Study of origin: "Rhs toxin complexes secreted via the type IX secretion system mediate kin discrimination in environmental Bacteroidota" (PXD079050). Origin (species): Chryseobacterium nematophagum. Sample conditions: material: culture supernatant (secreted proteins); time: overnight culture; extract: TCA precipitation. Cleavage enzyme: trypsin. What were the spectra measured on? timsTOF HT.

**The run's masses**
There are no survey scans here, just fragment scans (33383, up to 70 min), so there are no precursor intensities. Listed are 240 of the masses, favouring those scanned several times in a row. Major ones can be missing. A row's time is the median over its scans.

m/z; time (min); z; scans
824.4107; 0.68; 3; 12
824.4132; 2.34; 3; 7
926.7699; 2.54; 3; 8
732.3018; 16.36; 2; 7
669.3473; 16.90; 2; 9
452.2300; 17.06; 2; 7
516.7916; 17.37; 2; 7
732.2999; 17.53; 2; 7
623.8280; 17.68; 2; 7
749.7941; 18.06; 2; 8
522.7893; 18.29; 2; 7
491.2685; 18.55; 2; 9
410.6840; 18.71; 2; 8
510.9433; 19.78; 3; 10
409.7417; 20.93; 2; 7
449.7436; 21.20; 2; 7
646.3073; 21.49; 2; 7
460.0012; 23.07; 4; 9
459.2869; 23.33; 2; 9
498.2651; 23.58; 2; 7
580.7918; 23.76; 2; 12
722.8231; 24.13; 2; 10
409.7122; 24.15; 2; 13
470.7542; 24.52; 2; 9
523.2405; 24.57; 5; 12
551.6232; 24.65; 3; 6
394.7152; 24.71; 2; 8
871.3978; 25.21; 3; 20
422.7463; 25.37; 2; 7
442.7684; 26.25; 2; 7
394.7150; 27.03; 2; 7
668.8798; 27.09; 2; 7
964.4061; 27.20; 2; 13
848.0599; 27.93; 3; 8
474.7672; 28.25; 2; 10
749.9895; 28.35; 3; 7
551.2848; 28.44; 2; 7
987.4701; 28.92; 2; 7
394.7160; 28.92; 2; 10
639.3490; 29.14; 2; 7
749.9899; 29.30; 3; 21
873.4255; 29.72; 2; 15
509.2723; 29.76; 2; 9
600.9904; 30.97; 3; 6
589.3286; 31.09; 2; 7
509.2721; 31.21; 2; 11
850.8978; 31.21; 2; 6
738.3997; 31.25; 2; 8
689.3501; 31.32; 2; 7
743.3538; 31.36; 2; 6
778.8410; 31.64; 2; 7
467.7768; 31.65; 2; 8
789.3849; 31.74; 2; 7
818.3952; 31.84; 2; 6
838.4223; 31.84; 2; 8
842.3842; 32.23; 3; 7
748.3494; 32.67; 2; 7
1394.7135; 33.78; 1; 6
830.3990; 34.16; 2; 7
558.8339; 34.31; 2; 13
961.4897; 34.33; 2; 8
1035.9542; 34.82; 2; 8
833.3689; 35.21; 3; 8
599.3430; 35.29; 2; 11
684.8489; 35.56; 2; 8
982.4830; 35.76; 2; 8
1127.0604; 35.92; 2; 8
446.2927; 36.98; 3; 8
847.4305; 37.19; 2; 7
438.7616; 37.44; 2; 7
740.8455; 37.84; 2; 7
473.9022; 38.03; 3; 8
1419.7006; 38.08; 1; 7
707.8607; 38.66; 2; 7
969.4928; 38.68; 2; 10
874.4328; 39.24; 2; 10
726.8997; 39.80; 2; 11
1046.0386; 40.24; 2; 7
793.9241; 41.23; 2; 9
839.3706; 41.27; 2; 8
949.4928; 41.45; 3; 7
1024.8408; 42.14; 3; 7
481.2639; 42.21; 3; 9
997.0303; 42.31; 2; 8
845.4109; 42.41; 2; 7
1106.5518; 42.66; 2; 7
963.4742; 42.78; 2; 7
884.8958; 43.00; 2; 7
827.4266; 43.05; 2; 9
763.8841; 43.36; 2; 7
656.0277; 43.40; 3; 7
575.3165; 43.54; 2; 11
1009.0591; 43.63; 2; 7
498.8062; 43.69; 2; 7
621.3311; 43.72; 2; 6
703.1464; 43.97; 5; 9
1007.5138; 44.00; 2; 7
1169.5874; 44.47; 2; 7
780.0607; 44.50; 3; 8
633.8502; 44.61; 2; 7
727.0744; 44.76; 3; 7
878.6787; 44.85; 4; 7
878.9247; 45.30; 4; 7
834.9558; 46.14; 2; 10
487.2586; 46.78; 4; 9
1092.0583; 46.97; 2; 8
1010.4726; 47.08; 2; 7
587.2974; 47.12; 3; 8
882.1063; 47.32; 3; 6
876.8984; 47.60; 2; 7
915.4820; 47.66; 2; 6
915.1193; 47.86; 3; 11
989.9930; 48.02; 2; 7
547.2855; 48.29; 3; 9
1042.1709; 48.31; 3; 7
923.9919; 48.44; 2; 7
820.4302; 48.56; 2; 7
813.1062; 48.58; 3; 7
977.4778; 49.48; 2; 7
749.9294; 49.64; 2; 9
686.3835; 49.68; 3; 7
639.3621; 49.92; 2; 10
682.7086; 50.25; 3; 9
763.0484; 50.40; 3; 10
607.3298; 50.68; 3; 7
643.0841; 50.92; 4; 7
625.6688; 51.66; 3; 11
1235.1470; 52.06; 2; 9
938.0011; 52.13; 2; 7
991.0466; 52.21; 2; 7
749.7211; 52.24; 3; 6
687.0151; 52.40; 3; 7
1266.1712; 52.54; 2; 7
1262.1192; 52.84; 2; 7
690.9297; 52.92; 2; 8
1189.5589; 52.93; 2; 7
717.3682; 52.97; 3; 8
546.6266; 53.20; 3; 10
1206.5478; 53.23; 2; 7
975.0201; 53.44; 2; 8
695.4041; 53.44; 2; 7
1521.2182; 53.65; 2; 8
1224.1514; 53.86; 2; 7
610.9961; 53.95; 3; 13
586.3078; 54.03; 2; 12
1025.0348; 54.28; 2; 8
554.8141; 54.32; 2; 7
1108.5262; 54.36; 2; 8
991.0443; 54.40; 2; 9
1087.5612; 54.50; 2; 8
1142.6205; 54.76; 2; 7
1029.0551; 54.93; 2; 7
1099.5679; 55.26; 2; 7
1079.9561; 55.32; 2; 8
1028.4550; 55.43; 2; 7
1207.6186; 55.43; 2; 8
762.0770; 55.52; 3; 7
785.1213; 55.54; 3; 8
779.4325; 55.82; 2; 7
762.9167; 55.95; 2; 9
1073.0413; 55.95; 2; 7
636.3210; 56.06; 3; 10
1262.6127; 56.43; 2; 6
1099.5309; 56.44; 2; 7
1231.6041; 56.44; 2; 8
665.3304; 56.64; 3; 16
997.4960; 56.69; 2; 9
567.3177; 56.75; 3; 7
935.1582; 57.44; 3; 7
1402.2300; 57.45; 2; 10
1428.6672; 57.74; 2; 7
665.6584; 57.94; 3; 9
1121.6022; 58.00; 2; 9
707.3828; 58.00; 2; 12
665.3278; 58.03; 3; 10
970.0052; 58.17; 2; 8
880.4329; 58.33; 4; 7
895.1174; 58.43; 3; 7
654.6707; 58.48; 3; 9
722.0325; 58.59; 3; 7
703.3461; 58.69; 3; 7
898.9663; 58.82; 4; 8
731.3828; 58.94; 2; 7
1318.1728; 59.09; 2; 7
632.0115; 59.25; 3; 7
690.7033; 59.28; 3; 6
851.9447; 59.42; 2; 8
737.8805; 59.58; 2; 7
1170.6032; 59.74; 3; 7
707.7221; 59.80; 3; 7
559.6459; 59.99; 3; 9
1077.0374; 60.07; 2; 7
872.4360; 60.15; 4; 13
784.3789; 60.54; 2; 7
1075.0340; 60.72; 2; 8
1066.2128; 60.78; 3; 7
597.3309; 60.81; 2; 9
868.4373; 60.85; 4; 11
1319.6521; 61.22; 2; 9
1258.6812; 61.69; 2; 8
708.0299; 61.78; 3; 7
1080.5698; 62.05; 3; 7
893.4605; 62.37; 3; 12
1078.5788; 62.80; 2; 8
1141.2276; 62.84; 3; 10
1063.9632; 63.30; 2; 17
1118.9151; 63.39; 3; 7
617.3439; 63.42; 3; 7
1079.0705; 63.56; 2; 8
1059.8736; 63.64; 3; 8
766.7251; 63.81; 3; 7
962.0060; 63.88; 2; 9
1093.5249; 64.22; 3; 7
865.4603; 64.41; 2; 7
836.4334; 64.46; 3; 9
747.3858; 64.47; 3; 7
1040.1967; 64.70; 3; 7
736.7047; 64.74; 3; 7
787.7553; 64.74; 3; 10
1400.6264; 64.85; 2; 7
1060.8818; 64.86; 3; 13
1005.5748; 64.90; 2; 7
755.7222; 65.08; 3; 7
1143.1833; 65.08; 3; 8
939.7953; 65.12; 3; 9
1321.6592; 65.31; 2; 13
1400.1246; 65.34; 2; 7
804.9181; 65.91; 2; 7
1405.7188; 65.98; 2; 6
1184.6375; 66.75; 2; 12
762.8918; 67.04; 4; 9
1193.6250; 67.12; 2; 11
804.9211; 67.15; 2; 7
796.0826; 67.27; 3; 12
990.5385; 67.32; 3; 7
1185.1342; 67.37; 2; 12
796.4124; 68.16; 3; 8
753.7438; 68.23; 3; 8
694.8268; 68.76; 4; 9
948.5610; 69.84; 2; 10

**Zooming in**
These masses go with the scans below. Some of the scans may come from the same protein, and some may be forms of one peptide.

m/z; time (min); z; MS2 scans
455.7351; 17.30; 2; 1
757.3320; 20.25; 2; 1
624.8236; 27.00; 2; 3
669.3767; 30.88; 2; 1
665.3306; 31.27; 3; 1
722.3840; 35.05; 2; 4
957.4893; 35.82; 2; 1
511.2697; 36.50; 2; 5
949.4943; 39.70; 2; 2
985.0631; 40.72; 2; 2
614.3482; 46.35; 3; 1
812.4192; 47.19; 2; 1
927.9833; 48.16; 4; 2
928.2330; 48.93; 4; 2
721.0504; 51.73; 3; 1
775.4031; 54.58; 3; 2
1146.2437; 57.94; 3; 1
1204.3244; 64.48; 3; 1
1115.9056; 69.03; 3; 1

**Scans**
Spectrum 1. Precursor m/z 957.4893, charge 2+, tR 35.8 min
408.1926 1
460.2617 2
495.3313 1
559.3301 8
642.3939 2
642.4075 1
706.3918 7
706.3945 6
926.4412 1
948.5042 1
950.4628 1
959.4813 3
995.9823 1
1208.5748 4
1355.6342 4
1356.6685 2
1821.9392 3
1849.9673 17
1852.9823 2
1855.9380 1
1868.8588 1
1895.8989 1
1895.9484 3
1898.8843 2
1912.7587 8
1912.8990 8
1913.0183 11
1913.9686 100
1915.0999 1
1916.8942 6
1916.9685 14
Identified fragments: y4 (408.19) | y9 (926.44) | y12 (1208.57) | y13 (1355.63) | b4 (460.26) | b5 (559.33) | b6 (706.39) | b5-CH4SO (495.33) | b6-CH4SO (642.39) | p (1913.97)
Top hit: M[+15.9949]KALVFPGQGSQFVGM[+15.9949]GK, 0.90

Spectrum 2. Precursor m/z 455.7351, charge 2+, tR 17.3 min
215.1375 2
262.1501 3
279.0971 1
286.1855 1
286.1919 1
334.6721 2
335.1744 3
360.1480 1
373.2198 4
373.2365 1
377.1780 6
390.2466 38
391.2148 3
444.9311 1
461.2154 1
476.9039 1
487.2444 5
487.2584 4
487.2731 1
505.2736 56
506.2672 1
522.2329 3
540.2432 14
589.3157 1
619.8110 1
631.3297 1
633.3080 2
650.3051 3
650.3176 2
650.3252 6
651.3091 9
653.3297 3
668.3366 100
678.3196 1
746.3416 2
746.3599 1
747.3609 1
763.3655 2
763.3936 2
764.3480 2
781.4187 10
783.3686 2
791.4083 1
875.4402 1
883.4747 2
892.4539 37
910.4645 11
Identified fragments: y3 (390.25) | y4 (505.27) | y5 (668.34) | y5 2+ (334.67) | y6 (781.42) | y6 2+ (391.21) | y2-NH3 (286.19) | y3-NH3 (373.22) | y4-H2O (487.26) | y5-H2O (650.33) | y5-NH3 (651.31) | b6-H2O (746.34) | a2 (215.14) | p (910.46) | YD internal (279.10) | YDSR internal (522.23)
Top hit: ELYDSRK, 0.99

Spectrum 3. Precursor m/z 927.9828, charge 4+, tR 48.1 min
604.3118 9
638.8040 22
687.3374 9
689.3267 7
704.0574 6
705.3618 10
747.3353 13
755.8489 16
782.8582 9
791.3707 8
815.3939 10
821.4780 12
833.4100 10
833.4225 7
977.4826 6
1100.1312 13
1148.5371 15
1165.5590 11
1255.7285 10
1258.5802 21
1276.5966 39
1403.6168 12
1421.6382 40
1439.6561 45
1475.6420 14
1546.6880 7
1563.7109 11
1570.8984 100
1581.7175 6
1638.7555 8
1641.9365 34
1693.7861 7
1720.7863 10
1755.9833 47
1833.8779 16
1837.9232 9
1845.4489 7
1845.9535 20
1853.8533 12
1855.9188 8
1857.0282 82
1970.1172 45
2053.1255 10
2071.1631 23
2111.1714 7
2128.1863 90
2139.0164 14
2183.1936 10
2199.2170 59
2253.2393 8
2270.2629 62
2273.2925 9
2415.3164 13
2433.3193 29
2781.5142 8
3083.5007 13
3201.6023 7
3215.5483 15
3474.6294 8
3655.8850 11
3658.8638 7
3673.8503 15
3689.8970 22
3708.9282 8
Identified fragments: y11 (1255.73) | y14 (1570.90) | y15 (1641.94) | y15 2+ (821.48) | y16 (1755.98) | y17 (1857.03) | y18 (1970.12) | y19 (2071.16) | y20 (2128.19) | y21 (2199.22) | y22 (2270.26) | y23 (2433.32) | b5 (604.31) | b6 (705.36) | b7 (833.41) | b10 (1148.54) | b11 (1276.60) | b12 (1439.66) | b15 (1638.76) | b20 (2139.02) | y20-NH3 (2111.17) | y22-NH3 (2253.24) | y23-H2O (2415.32) | b11-H2O (1258.58) | b12-H2O (1421.64) | b14-H2O (1563.71) | p (3708.93)
Top hit: QLTFNTQSNNQYAAGTLTNAPFAPIALTDKDKVR, 0.90

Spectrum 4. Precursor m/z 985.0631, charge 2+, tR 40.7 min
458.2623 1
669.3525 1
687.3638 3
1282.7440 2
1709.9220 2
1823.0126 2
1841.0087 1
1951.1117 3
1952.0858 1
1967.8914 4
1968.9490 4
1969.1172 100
Identified fragments: y12 (1282.74) | y17 (1841.01) | b4 (458.26) | b6 (687.36) | b16 (1709.92) | b17 (1823.01) | b6-H2O (669.35) | p (1969.12)
Top hit: KTEVTQPSIFIHSVAALK, 0.90

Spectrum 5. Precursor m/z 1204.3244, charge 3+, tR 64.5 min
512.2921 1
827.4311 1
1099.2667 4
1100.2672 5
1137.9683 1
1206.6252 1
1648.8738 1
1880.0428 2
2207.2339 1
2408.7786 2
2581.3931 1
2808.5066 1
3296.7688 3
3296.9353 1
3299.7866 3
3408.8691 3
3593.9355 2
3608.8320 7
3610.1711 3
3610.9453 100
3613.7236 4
Identified fragments: y17 (1880.04) | y20 (2207.23) | y24 (2581.39) | y26 (2808.51) | y30 3+ (1099.27) | y31 (3408.87) | b5 (512.29) | p (3610.95)
Top hit: AMIPVYQNITTTAIVDPDQIKENLISQLTGPVK, 0.60

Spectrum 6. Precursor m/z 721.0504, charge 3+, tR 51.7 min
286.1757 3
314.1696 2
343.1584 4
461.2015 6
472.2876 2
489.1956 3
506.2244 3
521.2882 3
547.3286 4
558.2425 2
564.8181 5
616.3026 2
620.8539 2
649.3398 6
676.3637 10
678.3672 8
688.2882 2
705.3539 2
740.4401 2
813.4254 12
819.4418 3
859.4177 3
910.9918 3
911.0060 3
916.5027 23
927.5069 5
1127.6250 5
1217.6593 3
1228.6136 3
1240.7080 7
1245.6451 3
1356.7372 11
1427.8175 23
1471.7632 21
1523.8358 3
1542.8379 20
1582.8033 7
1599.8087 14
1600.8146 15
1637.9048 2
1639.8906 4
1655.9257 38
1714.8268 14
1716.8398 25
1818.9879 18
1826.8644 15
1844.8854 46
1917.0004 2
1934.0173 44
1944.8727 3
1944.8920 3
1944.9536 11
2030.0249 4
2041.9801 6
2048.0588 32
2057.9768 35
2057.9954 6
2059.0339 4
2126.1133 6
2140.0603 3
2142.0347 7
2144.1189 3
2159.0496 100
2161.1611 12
Identified fragments: y4 (521.29) | y5 (649.34) | y7 (819.44) | y8 (916.50) | y12 (1427.82) | y13 (1542.84) | y14 (1655.93) | y15 (1818.99) | y16 (1934.02) | y17 (2048.06) | b3 (343.16) | b4 (506.22) | b10 (1245.65) | y14-H2O (1637.90) | y16-NH3 (1917.00) | y17-H2O (2030.02) | b4-NH3 (489.20) | b10-NH3 (1228.61) | a10 (1217.66)
Top hit: LNDYLDLRLEPGLQFAQR, 0.99

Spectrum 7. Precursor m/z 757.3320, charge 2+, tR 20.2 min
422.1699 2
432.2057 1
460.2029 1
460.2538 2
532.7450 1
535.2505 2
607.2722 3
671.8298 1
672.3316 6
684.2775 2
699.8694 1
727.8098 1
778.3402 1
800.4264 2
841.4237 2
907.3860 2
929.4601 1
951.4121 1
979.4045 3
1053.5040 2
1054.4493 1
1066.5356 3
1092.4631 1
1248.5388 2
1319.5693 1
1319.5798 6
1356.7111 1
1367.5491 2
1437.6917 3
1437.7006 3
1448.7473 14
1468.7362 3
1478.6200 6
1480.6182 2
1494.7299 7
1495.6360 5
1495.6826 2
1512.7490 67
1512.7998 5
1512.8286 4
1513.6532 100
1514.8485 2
Identified fragments: y3 (422.17) | y4 (535.25) | y6 (778.34) | y7 (907.39) | y8 (1054.45) | y10 (1248.54) | y11 (1319.57) | b5 (460.20) | b6 (607.27) | b9 (979.40) | b12 (1367.55) | b12 2+ (684.28) | a9 (951.41) | p (1513.65)
Top hit: GHAGHFENELC[+57.0215]DK, 0.90

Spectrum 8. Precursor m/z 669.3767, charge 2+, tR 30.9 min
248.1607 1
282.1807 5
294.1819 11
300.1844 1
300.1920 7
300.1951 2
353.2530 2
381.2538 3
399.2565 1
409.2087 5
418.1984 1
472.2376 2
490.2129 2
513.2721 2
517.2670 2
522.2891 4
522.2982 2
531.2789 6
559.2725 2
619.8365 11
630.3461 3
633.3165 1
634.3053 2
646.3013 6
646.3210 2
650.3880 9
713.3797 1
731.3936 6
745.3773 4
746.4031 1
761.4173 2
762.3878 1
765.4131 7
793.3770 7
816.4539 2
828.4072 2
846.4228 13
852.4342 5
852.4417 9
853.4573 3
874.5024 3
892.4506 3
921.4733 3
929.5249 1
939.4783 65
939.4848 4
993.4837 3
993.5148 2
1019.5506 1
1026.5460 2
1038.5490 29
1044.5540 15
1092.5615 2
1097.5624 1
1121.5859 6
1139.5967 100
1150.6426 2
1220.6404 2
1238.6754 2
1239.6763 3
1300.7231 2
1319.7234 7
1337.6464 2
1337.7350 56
Identified fragments: y2 (294.18) | y3 (409.21) | y4 (522.29) | y5 (650.39) | y6 (765.41) | y7 (852.44) | y8 (939.48) | y9 (1038.55) | y10 (1139.60) | y11 (1238.68) | y11 2+ (619.84) | b3 (300.19) | b4 (399.26) | b8 (816.45) | b9 (929.52) | b10 (1044.55) | y8-H2O (921.47) | y10-H2O (1121.59) | y11-H2O (1220.64) | b3-H2O (282.18) | b4-H2O (381.25) | b10-H2O (1026.55) | p (1337.74) | DKID internal (472.24)
Top hit: VVTVSSDKIDFK, 0.99

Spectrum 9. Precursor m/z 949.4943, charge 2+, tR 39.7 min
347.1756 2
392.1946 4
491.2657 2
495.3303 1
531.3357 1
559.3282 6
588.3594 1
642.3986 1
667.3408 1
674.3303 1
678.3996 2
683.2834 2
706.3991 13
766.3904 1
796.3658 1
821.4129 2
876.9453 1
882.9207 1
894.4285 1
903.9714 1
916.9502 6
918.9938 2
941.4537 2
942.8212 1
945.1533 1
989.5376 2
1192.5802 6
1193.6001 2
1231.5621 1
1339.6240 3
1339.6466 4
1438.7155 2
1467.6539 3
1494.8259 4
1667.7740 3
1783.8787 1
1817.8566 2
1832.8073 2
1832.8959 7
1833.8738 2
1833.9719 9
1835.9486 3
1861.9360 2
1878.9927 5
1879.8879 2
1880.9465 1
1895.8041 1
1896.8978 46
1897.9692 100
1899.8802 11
Relative to scan 1, this peptide measures about 15.99 Da lighter. Shared peaks include that scan's b5 and b6. Moved by the same mass: that scan's y4 to 392.19, y12 to 1192.58, y13 to 1339.65.
Identified fragments: y4 (392.19) | y5 (491.27) | y7 (766.39) | y12 (1192.58) | y13 (1339.65) | y14 (1438.72) | b3 (347.18) | b5 (559.33) | b6 (706.40) | b5-CH4SO (495.33) | b6-CH4SO (642.40) | a5 (531.34) | a6 (678.40) | p (1897.97)
Top hit: M[+15.9949]KALVFPGQGSQFVGMGK, 0.90

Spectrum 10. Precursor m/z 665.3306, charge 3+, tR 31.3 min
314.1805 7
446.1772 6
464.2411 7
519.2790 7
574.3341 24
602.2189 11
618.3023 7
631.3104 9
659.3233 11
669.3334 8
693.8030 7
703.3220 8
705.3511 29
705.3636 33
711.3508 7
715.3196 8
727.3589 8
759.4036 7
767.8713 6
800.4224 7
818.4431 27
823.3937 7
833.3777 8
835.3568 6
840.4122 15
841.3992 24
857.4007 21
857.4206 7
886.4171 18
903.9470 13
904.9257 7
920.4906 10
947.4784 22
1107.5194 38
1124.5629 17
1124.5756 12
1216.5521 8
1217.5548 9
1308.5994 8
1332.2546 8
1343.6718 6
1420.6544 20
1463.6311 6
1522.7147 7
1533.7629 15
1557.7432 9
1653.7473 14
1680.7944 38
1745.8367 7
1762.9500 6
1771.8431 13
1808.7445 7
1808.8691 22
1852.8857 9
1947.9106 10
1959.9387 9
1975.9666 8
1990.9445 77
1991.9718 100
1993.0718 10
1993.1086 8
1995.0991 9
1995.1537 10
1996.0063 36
Identified fragments: y4 (519.28) | y5 (705.35) | y6 (818.44) | y7 (947.48) | y8 (1107.52) | y11 (1420.65) | y12 (1533.76) | y13 (1680.79) | y14 (1808.87) | y14 2+ (904.93) | b3 (314.18) | b5 (574.33) | b7 (759.40) | y6-H2O (800.42) | y9-H2O (1217.55) | p-H2O 3+ (659.32)
Top hit: GKQFINAQC[+57.0215]EIWDEKK, 0.99

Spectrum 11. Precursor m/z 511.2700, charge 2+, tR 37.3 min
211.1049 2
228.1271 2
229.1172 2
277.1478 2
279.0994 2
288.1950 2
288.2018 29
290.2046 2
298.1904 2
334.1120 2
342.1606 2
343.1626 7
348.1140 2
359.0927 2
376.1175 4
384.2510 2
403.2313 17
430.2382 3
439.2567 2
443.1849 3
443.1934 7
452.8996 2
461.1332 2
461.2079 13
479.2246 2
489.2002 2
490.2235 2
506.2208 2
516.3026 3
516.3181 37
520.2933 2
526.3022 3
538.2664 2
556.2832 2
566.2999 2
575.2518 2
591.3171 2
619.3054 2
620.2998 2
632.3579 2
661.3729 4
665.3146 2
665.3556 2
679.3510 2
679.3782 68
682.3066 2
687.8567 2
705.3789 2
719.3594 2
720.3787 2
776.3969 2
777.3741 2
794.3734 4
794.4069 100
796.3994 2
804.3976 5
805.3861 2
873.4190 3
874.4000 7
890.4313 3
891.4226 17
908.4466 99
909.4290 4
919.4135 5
Against scan 6, this peptide measures about 1139.60 Da lighter. Recurring here: scan 6's b3 and b4. Moved by the same mass: scan 6's y13 to 403.23 (y3 here), y14 to 516.32 (y4 here), y15 to 679.38 (y5 here), y16 to 794.41 (y6 here), y17 to 908.45 (y7 here).
Identified fragments: y2 (288.20) | y3 (403.23) | y4 (516.32) | y5 (679.38) | y6 (794.41) | y7 (908.45) | b3 (343.16) | b4 (506.22) | b5 (619.31) | y5-H2O (661.37) | y6-H2O (776.40) | y6-NH3 (777.37) | y7-H2O (890.43) | y7-NH3 (891.42) | b2-NH3 (211.10) | b4-NH3 (489.20) | a5 (591.32) | LD internal (229.12) | DY internal (279.10)
Top hit: LNDYLDLR, 0.99

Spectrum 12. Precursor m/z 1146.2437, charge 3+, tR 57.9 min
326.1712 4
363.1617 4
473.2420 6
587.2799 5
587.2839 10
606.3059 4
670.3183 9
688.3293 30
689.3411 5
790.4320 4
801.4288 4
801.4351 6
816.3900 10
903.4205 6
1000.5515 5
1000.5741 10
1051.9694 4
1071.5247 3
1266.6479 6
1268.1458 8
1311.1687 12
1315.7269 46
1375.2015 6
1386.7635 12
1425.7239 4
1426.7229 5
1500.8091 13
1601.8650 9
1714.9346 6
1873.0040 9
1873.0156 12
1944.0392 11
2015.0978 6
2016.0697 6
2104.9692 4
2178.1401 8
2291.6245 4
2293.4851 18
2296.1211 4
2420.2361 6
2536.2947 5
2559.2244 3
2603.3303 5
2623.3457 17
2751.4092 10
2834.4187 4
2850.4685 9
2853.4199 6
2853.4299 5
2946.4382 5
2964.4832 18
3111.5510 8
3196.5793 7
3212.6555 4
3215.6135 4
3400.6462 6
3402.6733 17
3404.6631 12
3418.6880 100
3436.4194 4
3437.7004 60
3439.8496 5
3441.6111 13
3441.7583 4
Identified fragments: y5 (606.31) | y7 (790.43) | y9 (1000.57) | y12 (1315.73) | y13 (1386.76) | y14 (1500.81) | y15 (1601.87) | y15 2+ (801.43) | y16 (1714.93) | y18 (1873.00) | y19 (1944.04) | y20 (2015.10) | y21 (2178.14) | y23 (2420.24) | y25 2+ (1311.17) | y26 2+ (1375.20) | y27 (2850.47) | y27 2+ (1425.72) | y28 (2964.48) | y29 (3111.55) | b3 (326.17) | b4 (473.24) | b5 (587.28) | b6 (688.33) | b7 (816.39) | b8 (903.42) | y25-H2O (2603.33) | y28-H2O (2946.44) | b6-H2O (670.32) | b20-NH3 (2104.97)
Top hit: [-17.0265]-QLTFNTQSNNQYAAGTLTNAPFAPIALTDKDK, 0.99

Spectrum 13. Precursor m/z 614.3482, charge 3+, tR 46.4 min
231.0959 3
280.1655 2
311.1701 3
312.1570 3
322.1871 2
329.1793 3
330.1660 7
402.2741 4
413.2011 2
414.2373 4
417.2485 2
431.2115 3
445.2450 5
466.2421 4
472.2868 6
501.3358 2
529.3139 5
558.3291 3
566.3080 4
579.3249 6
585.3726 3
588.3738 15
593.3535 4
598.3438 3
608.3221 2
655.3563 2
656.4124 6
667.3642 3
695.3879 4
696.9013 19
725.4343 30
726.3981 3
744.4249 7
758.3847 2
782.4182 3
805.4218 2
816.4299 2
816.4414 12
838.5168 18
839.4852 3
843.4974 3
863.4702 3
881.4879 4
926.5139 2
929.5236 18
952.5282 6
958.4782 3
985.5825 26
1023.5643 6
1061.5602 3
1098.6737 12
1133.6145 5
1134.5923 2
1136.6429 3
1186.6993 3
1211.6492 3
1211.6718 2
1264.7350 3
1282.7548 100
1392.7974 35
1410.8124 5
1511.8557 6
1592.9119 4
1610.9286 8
Identified fragments: y4 (402.27) | y5 (501.34) | y6 (588.37) | y7 (725.43) | y8 (838.52) | y9 (985.58) | y10 (1098.67) | y11 2+ (593.35) | y12 (1282.75) | y13 (1410.81) | y14 (1511.86) | y15 (1610.93) | b2 (231.10) | b3 (330.17) | b4 (431.21) | y12-H2O (1264.74) | y13-H2O (1392.80) | y13-H2O 2+ (696.90) | y15-H2O (1592.91) | b3-H2O (312.16) | b4-H2O (413.20) | b15-H2O 2+ (782.42) | PSIF internal (445.25) | PSIFI internal (558.33) | PSIFIH internal (695.39)
Top hit: TEVTQPSIFIHSVAALK, 0.99

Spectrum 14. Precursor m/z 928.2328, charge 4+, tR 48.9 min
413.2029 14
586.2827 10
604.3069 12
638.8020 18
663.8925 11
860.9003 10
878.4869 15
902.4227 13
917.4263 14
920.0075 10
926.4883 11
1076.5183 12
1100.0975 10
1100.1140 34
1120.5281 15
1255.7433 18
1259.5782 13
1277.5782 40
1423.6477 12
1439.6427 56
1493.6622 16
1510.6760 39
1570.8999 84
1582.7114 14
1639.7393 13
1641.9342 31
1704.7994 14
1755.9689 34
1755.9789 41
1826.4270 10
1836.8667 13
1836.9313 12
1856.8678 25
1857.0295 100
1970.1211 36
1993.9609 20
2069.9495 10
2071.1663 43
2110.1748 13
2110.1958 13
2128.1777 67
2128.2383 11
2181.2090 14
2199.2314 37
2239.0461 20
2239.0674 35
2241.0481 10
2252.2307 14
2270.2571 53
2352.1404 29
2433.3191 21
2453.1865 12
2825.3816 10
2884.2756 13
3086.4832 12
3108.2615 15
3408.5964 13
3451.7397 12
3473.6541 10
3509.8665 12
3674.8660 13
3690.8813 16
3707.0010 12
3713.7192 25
Identified fragments: y11 (1255.74) | y12 2+ (663.89) | y14 (1570.90) | y15 (1641.93) | y16 (1755.98) | y16 2+ (878.49) | y17 (1857.03) | y18 (1970.12) | y19 (2071.17) | y20 (2128.18) | y21 (2199.23) | y21 2+ (1100.11) | y22 (2270.26) | y23 (2433.32) | b5 (604.31) | b12 (1439.64) | y17-H2O 2+ (920.01) | y20-H2O (2110.17) | y21-H2O (2181.21) | y22-H2O (2252.23) | b11-NH3 (1259.58) | b13-NH3 (1493.66)
Top hit: QLTFNTQSNNQYAAGTLTNAPFAPIALTDKDKVR at M+1, 0.75

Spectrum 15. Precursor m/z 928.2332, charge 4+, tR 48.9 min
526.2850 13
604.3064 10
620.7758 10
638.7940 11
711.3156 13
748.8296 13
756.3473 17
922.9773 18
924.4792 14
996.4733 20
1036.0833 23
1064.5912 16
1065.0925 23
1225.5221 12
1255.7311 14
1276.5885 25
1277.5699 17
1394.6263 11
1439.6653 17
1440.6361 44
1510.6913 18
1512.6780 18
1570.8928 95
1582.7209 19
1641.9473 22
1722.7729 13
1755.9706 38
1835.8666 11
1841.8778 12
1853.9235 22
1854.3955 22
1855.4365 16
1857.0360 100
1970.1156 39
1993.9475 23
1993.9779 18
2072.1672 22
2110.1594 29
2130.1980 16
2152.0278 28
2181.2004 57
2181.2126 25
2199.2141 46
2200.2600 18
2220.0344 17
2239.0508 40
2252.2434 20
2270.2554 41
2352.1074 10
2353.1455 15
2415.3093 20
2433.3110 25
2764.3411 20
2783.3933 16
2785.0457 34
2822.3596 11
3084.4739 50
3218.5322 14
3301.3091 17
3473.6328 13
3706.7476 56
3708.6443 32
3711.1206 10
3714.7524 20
Identified fragments: y11 (1255.73) | y14 (1570.89) | y15 (1641.95) | y16 (1755.97) | y17 (1857.04) | y18 (1970.12) | y19 2+ (1036.08) | y20 2+ (1064.59) | y21 (2199.21) | y22 (2270.26) | y23 (2433.31) | b5 (604.31) | b11 (1276.59) | b12 (1439.67) | b13 (1510.69) | y20-H2O (2110.16) | y21-H2O (2181.20) | y22-H2O (2252.24) | y23-H2O (2415.31) | b16-NH3 (1722.77) | b17-NH3 (1835.87) | y20 2+ isotope (1065.09)
Top hit: QLTFNTQSNNQYAAGTLTNAPFAPIALTDKDKVR at M+1, 0.80

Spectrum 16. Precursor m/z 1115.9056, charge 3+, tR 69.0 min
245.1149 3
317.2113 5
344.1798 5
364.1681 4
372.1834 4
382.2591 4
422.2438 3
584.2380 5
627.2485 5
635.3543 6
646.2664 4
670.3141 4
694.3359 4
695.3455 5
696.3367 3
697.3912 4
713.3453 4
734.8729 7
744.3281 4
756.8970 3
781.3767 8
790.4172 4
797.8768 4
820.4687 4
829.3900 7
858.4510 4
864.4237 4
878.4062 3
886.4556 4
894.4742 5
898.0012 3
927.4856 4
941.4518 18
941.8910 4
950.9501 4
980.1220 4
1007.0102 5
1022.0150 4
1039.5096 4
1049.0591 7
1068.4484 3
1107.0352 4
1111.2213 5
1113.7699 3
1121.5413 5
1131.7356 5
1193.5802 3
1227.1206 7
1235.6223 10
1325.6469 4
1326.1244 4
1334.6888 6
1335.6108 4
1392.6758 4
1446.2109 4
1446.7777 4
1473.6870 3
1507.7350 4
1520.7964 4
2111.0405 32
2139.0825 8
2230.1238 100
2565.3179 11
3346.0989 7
Identified fragments: y6 (694.34) | y7 (781.38) | y12 (1235.62) | y13 (1334.69) | y21 (2139.08) | y29 2+ (1446.21) | b22 (2111.04) | b27 (2565.32) | b8-NH3 (695.35) | b20-NH3 2+ (941.45)
Top hit: AVNGLGAEMVAGHSLGEFSALVANGVLSFDDGLK, 0.60

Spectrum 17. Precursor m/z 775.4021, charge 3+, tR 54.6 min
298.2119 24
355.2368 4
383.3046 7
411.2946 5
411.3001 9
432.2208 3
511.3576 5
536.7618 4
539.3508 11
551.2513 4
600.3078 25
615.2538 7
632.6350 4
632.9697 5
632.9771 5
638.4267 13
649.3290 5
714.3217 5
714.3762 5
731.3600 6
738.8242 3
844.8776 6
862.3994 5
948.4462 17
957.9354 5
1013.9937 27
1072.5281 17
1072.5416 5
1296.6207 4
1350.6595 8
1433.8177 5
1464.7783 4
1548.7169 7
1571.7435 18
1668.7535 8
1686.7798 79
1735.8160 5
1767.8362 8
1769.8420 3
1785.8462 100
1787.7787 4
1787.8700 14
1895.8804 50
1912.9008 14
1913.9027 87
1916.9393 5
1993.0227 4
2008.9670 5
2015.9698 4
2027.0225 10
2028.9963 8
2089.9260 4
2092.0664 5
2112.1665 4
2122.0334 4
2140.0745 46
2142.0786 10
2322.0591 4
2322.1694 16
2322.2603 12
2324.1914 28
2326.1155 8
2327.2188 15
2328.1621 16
Identified fragments: y3 (432.22) | y5 (600.31) | y6 (731.36) | y7 (862.40) | y9 (1072.53) | y9 2+ (536.76) | y11 (1296.62) | y14 (1571.74) | y15 (1686.78) | y16 (1785.85) | y17 (1913.90) | y18 (2027.02) | y18 2+ (1013.99) | y19 (2140.07) | b3 (298.21) | b4 (411.29) | b5 (539.35) | b6 (638.43) | y6-NH3 (714.32) | y15-H2O (1668.75) | y16-H2O (1767.84) | y17-H2O (1895.88) | y17-H2O 2+ (948.45) | y18-H2O (2008.97) | y19-H2O (2122.03) | a4 (383.30) | a5 (511.36) | p (2324.19) | LLQ internal (355.24)
Top hit: ALLLQVN[+0.9840]GAFHSPLMMPAQER, 0.98

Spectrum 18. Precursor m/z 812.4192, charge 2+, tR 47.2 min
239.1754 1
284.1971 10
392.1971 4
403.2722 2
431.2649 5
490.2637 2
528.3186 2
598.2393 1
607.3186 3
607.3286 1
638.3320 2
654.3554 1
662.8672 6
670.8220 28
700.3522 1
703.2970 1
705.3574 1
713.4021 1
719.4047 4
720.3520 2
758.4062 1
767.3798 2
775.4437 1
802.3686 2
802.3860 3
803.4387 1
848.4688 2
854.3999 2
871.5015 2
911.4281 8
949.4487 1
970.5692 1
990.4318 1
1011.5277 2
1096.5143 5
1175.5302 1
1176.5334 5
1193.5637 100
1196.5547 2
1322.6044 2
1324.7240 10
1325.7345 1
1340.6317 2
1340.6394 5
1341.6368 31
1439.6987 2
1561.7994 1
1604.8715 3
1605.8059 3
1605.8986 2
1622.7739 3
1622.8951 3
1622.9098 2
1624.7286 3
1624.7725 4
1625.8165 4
Identified fragments: y4 (392.20) | y6 (638.33) | y7 (767.38) | y8 (854.40) | y9 (911.43) | y11 (1096.51) | y12 (1193.56) | y13 (1340.63) | y13 2+ (670.82) | y14 (1439.70) | y14 2+ (720.35) | b3 (284.20) | b4 (431.26) | b5 (528.32) | b7 (713.40) | y12-NH3 (1176.53) | y13-H2O (1322.60) | a4 (403.27)
Top hit: ALVFPGQGSQ[+0.9840]FVGMGK, 0.99

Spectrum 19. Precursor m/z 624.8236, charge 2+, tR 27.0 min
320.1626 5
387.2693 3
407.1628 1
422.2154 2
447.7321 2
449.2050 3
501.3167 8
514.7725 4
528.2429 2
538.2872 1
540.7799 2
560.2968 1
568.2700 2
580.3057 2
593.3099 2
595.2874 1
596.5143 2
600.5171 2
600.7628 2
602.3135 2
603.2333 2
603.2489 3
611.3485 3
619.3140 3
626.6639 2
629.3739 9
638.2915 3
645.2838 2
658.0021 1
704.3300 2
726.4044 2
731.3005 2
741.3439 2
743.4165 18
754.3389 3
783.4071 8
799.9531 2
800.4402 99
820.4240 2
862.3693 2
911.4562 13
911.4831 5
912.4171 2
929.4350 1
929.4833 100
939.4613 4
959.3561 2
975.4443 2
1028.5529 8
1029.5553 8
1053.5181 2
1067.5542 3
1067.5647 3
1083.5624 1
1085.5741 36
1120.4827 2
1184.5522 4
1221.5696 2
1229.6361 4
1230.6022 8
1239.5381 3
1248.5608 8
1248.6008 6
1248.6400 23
Identified fragments: y3 (387.27) | y4 (501.32) | y5 (629.37) | y6 (743.42) | y7 (800.44) | y8 (929.48) | y9 (1028.55) | y9 2+ (514.77) | y10 (1085.57) | b3 (320.16) | b4 (449.21) | b8 (862.37) | b9 (975.44) | y7-NH3 (783.41) | y10-H2O (1067.55) | b7-NH3 (731.30) | p (1248.64) | y9 isotope (1029.56)
Top hit: YGVEGNQNLVR, 0.99

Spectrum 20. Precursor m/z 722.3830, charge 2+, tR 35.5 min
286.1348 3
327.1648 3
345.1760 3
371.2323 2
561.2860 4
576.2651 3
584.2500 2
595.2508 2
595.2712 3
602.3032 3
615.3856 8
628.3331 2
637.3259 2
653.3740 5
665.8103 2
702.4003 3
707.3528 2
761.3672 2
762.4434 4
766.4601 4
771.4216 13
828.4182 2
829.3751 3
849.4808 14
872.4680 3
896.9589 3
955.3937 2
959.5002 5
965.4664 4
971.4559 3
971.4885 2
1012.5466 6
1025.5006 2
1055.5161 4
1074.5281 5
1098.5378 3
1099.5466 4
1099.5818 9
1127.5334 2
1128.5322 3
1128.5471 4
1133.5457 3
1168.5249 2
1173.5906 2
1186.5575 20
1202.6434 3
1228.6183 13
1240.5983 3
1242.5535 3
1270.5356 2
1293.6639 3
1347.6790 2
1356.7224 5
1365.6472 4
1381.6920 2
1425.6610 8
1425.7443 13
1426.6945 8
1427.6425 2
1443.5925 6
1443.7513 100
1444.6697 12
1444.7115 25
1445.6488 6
Identified fragments: y7 (615.39) | y8 (762.44) | y9 (849.48) | y10 (1012.55) | y11 (1099.58) | y12 (1228.62) | y13 (1356.72) | b3 (345.18) | b5 (595.27) | b7 (829.38) | b11 (1127.53) | b12 (1240.60) | b3-H2O (327.16) | a11 (1099.55) | p (1443.75) | b11 isotope (1128.53)
Top hit: SKESYSFGAGLIGK, 0.99

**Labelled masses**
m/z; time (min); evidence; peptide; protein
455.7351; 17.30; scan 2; ELYDSRK; fabD
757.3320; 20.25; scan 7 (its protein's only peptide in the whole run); GHAGHFENELC[+57.0215]DK; rnhA (rests on one peptide)
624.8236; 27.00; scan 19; YGVEGNQNLVR; PorT family protein (A0A3M7LCG6)
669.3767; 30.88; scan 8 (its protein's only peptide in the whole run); VVTVSSDKIDFK; Acyl-CoA thioesterase (A0A3M7TED5) (rests on one peptide)
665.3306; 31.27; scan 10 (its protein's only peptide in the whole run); GKQFINAQC[+57.0215]EIWDEKK; PaaI family thioesterase (A0A3M7LH84) (rests on one peptide)
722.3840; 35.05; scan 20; SKESYSFGAGLIGK; PorT family protein (A0A3M7LCG6)
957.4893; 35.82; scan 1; M[+15.9949]KALVFPGQGSQFVGM[+15.9949]GK; fabD
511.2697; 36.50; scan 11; LNDYLDLR; PorT family protein (A0A3M7LCG6)
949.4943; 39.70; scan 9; M[+15.9949]KALVFPGQGSQFVGMGK; fabD
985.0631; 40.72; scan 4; KTEVTQPSIFIHSVAALK; fabD
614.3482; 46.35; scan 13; TEVTQPSIFIHSVAALK; fabD
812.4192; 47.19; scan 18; ALVFPGQGSQ[+0.9840]FVGMGK; fabD
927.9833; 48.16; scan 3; QLTFNTQSNNQYAAGTLTNAPFAPIALTDKDKVR; PorT family protein (A0A3M7LCG6)
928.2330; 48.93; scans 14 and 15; QLTFNTQSNNQYAAGTLTNAPFAPIALTDKDKVR at M+1 (uncertain); PorT family protein (A0A3M7LCG6), if the peptide is right
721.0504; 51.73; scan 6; LNDYLDLRLEPGLQFAQR; PorT family protein (A0A3M7LCG6)
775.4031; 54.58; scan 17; ALLLQVN[+0.9840]GAFHSPLMMPAQER; fabD
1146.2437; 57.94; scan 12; [-17.0265]-QLTFNTQSNNQYAAGTLTNAPFAPIALTDKDK; PorT family protein (A0A3M7LCG6)
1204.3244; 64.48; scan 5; AMIPVYQNITTTAIVDPDQIKENLISQLTGPVK (uncertain); fabD, if the peptide is right
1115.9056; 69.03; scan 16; AVNGLGAEMVAGHSLGEFSALVANGVLSFDDGLK (uncertain); fabD, if the peptide is right

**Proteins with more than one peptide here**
- Scans 1, 2, 4, 9, 13, 17 and 18: 6 peptides of Malonyl CoA-acyl carrier protein transacylase (fabD, A0A3M7LG60). These scans cover residues 1-25, 56-73 and 184-204 of its 291 residues. Scans 5 and 16 may belong here too.
- Scans 3, 6, 11, 12, 19 and 20: 6 peptides of PorT family protein (D1632_08980, A0A3M7LCG6). These scans cover residues 62-86 and 89-140 of its 260 residues. Scans 14 and 15 may belong here too.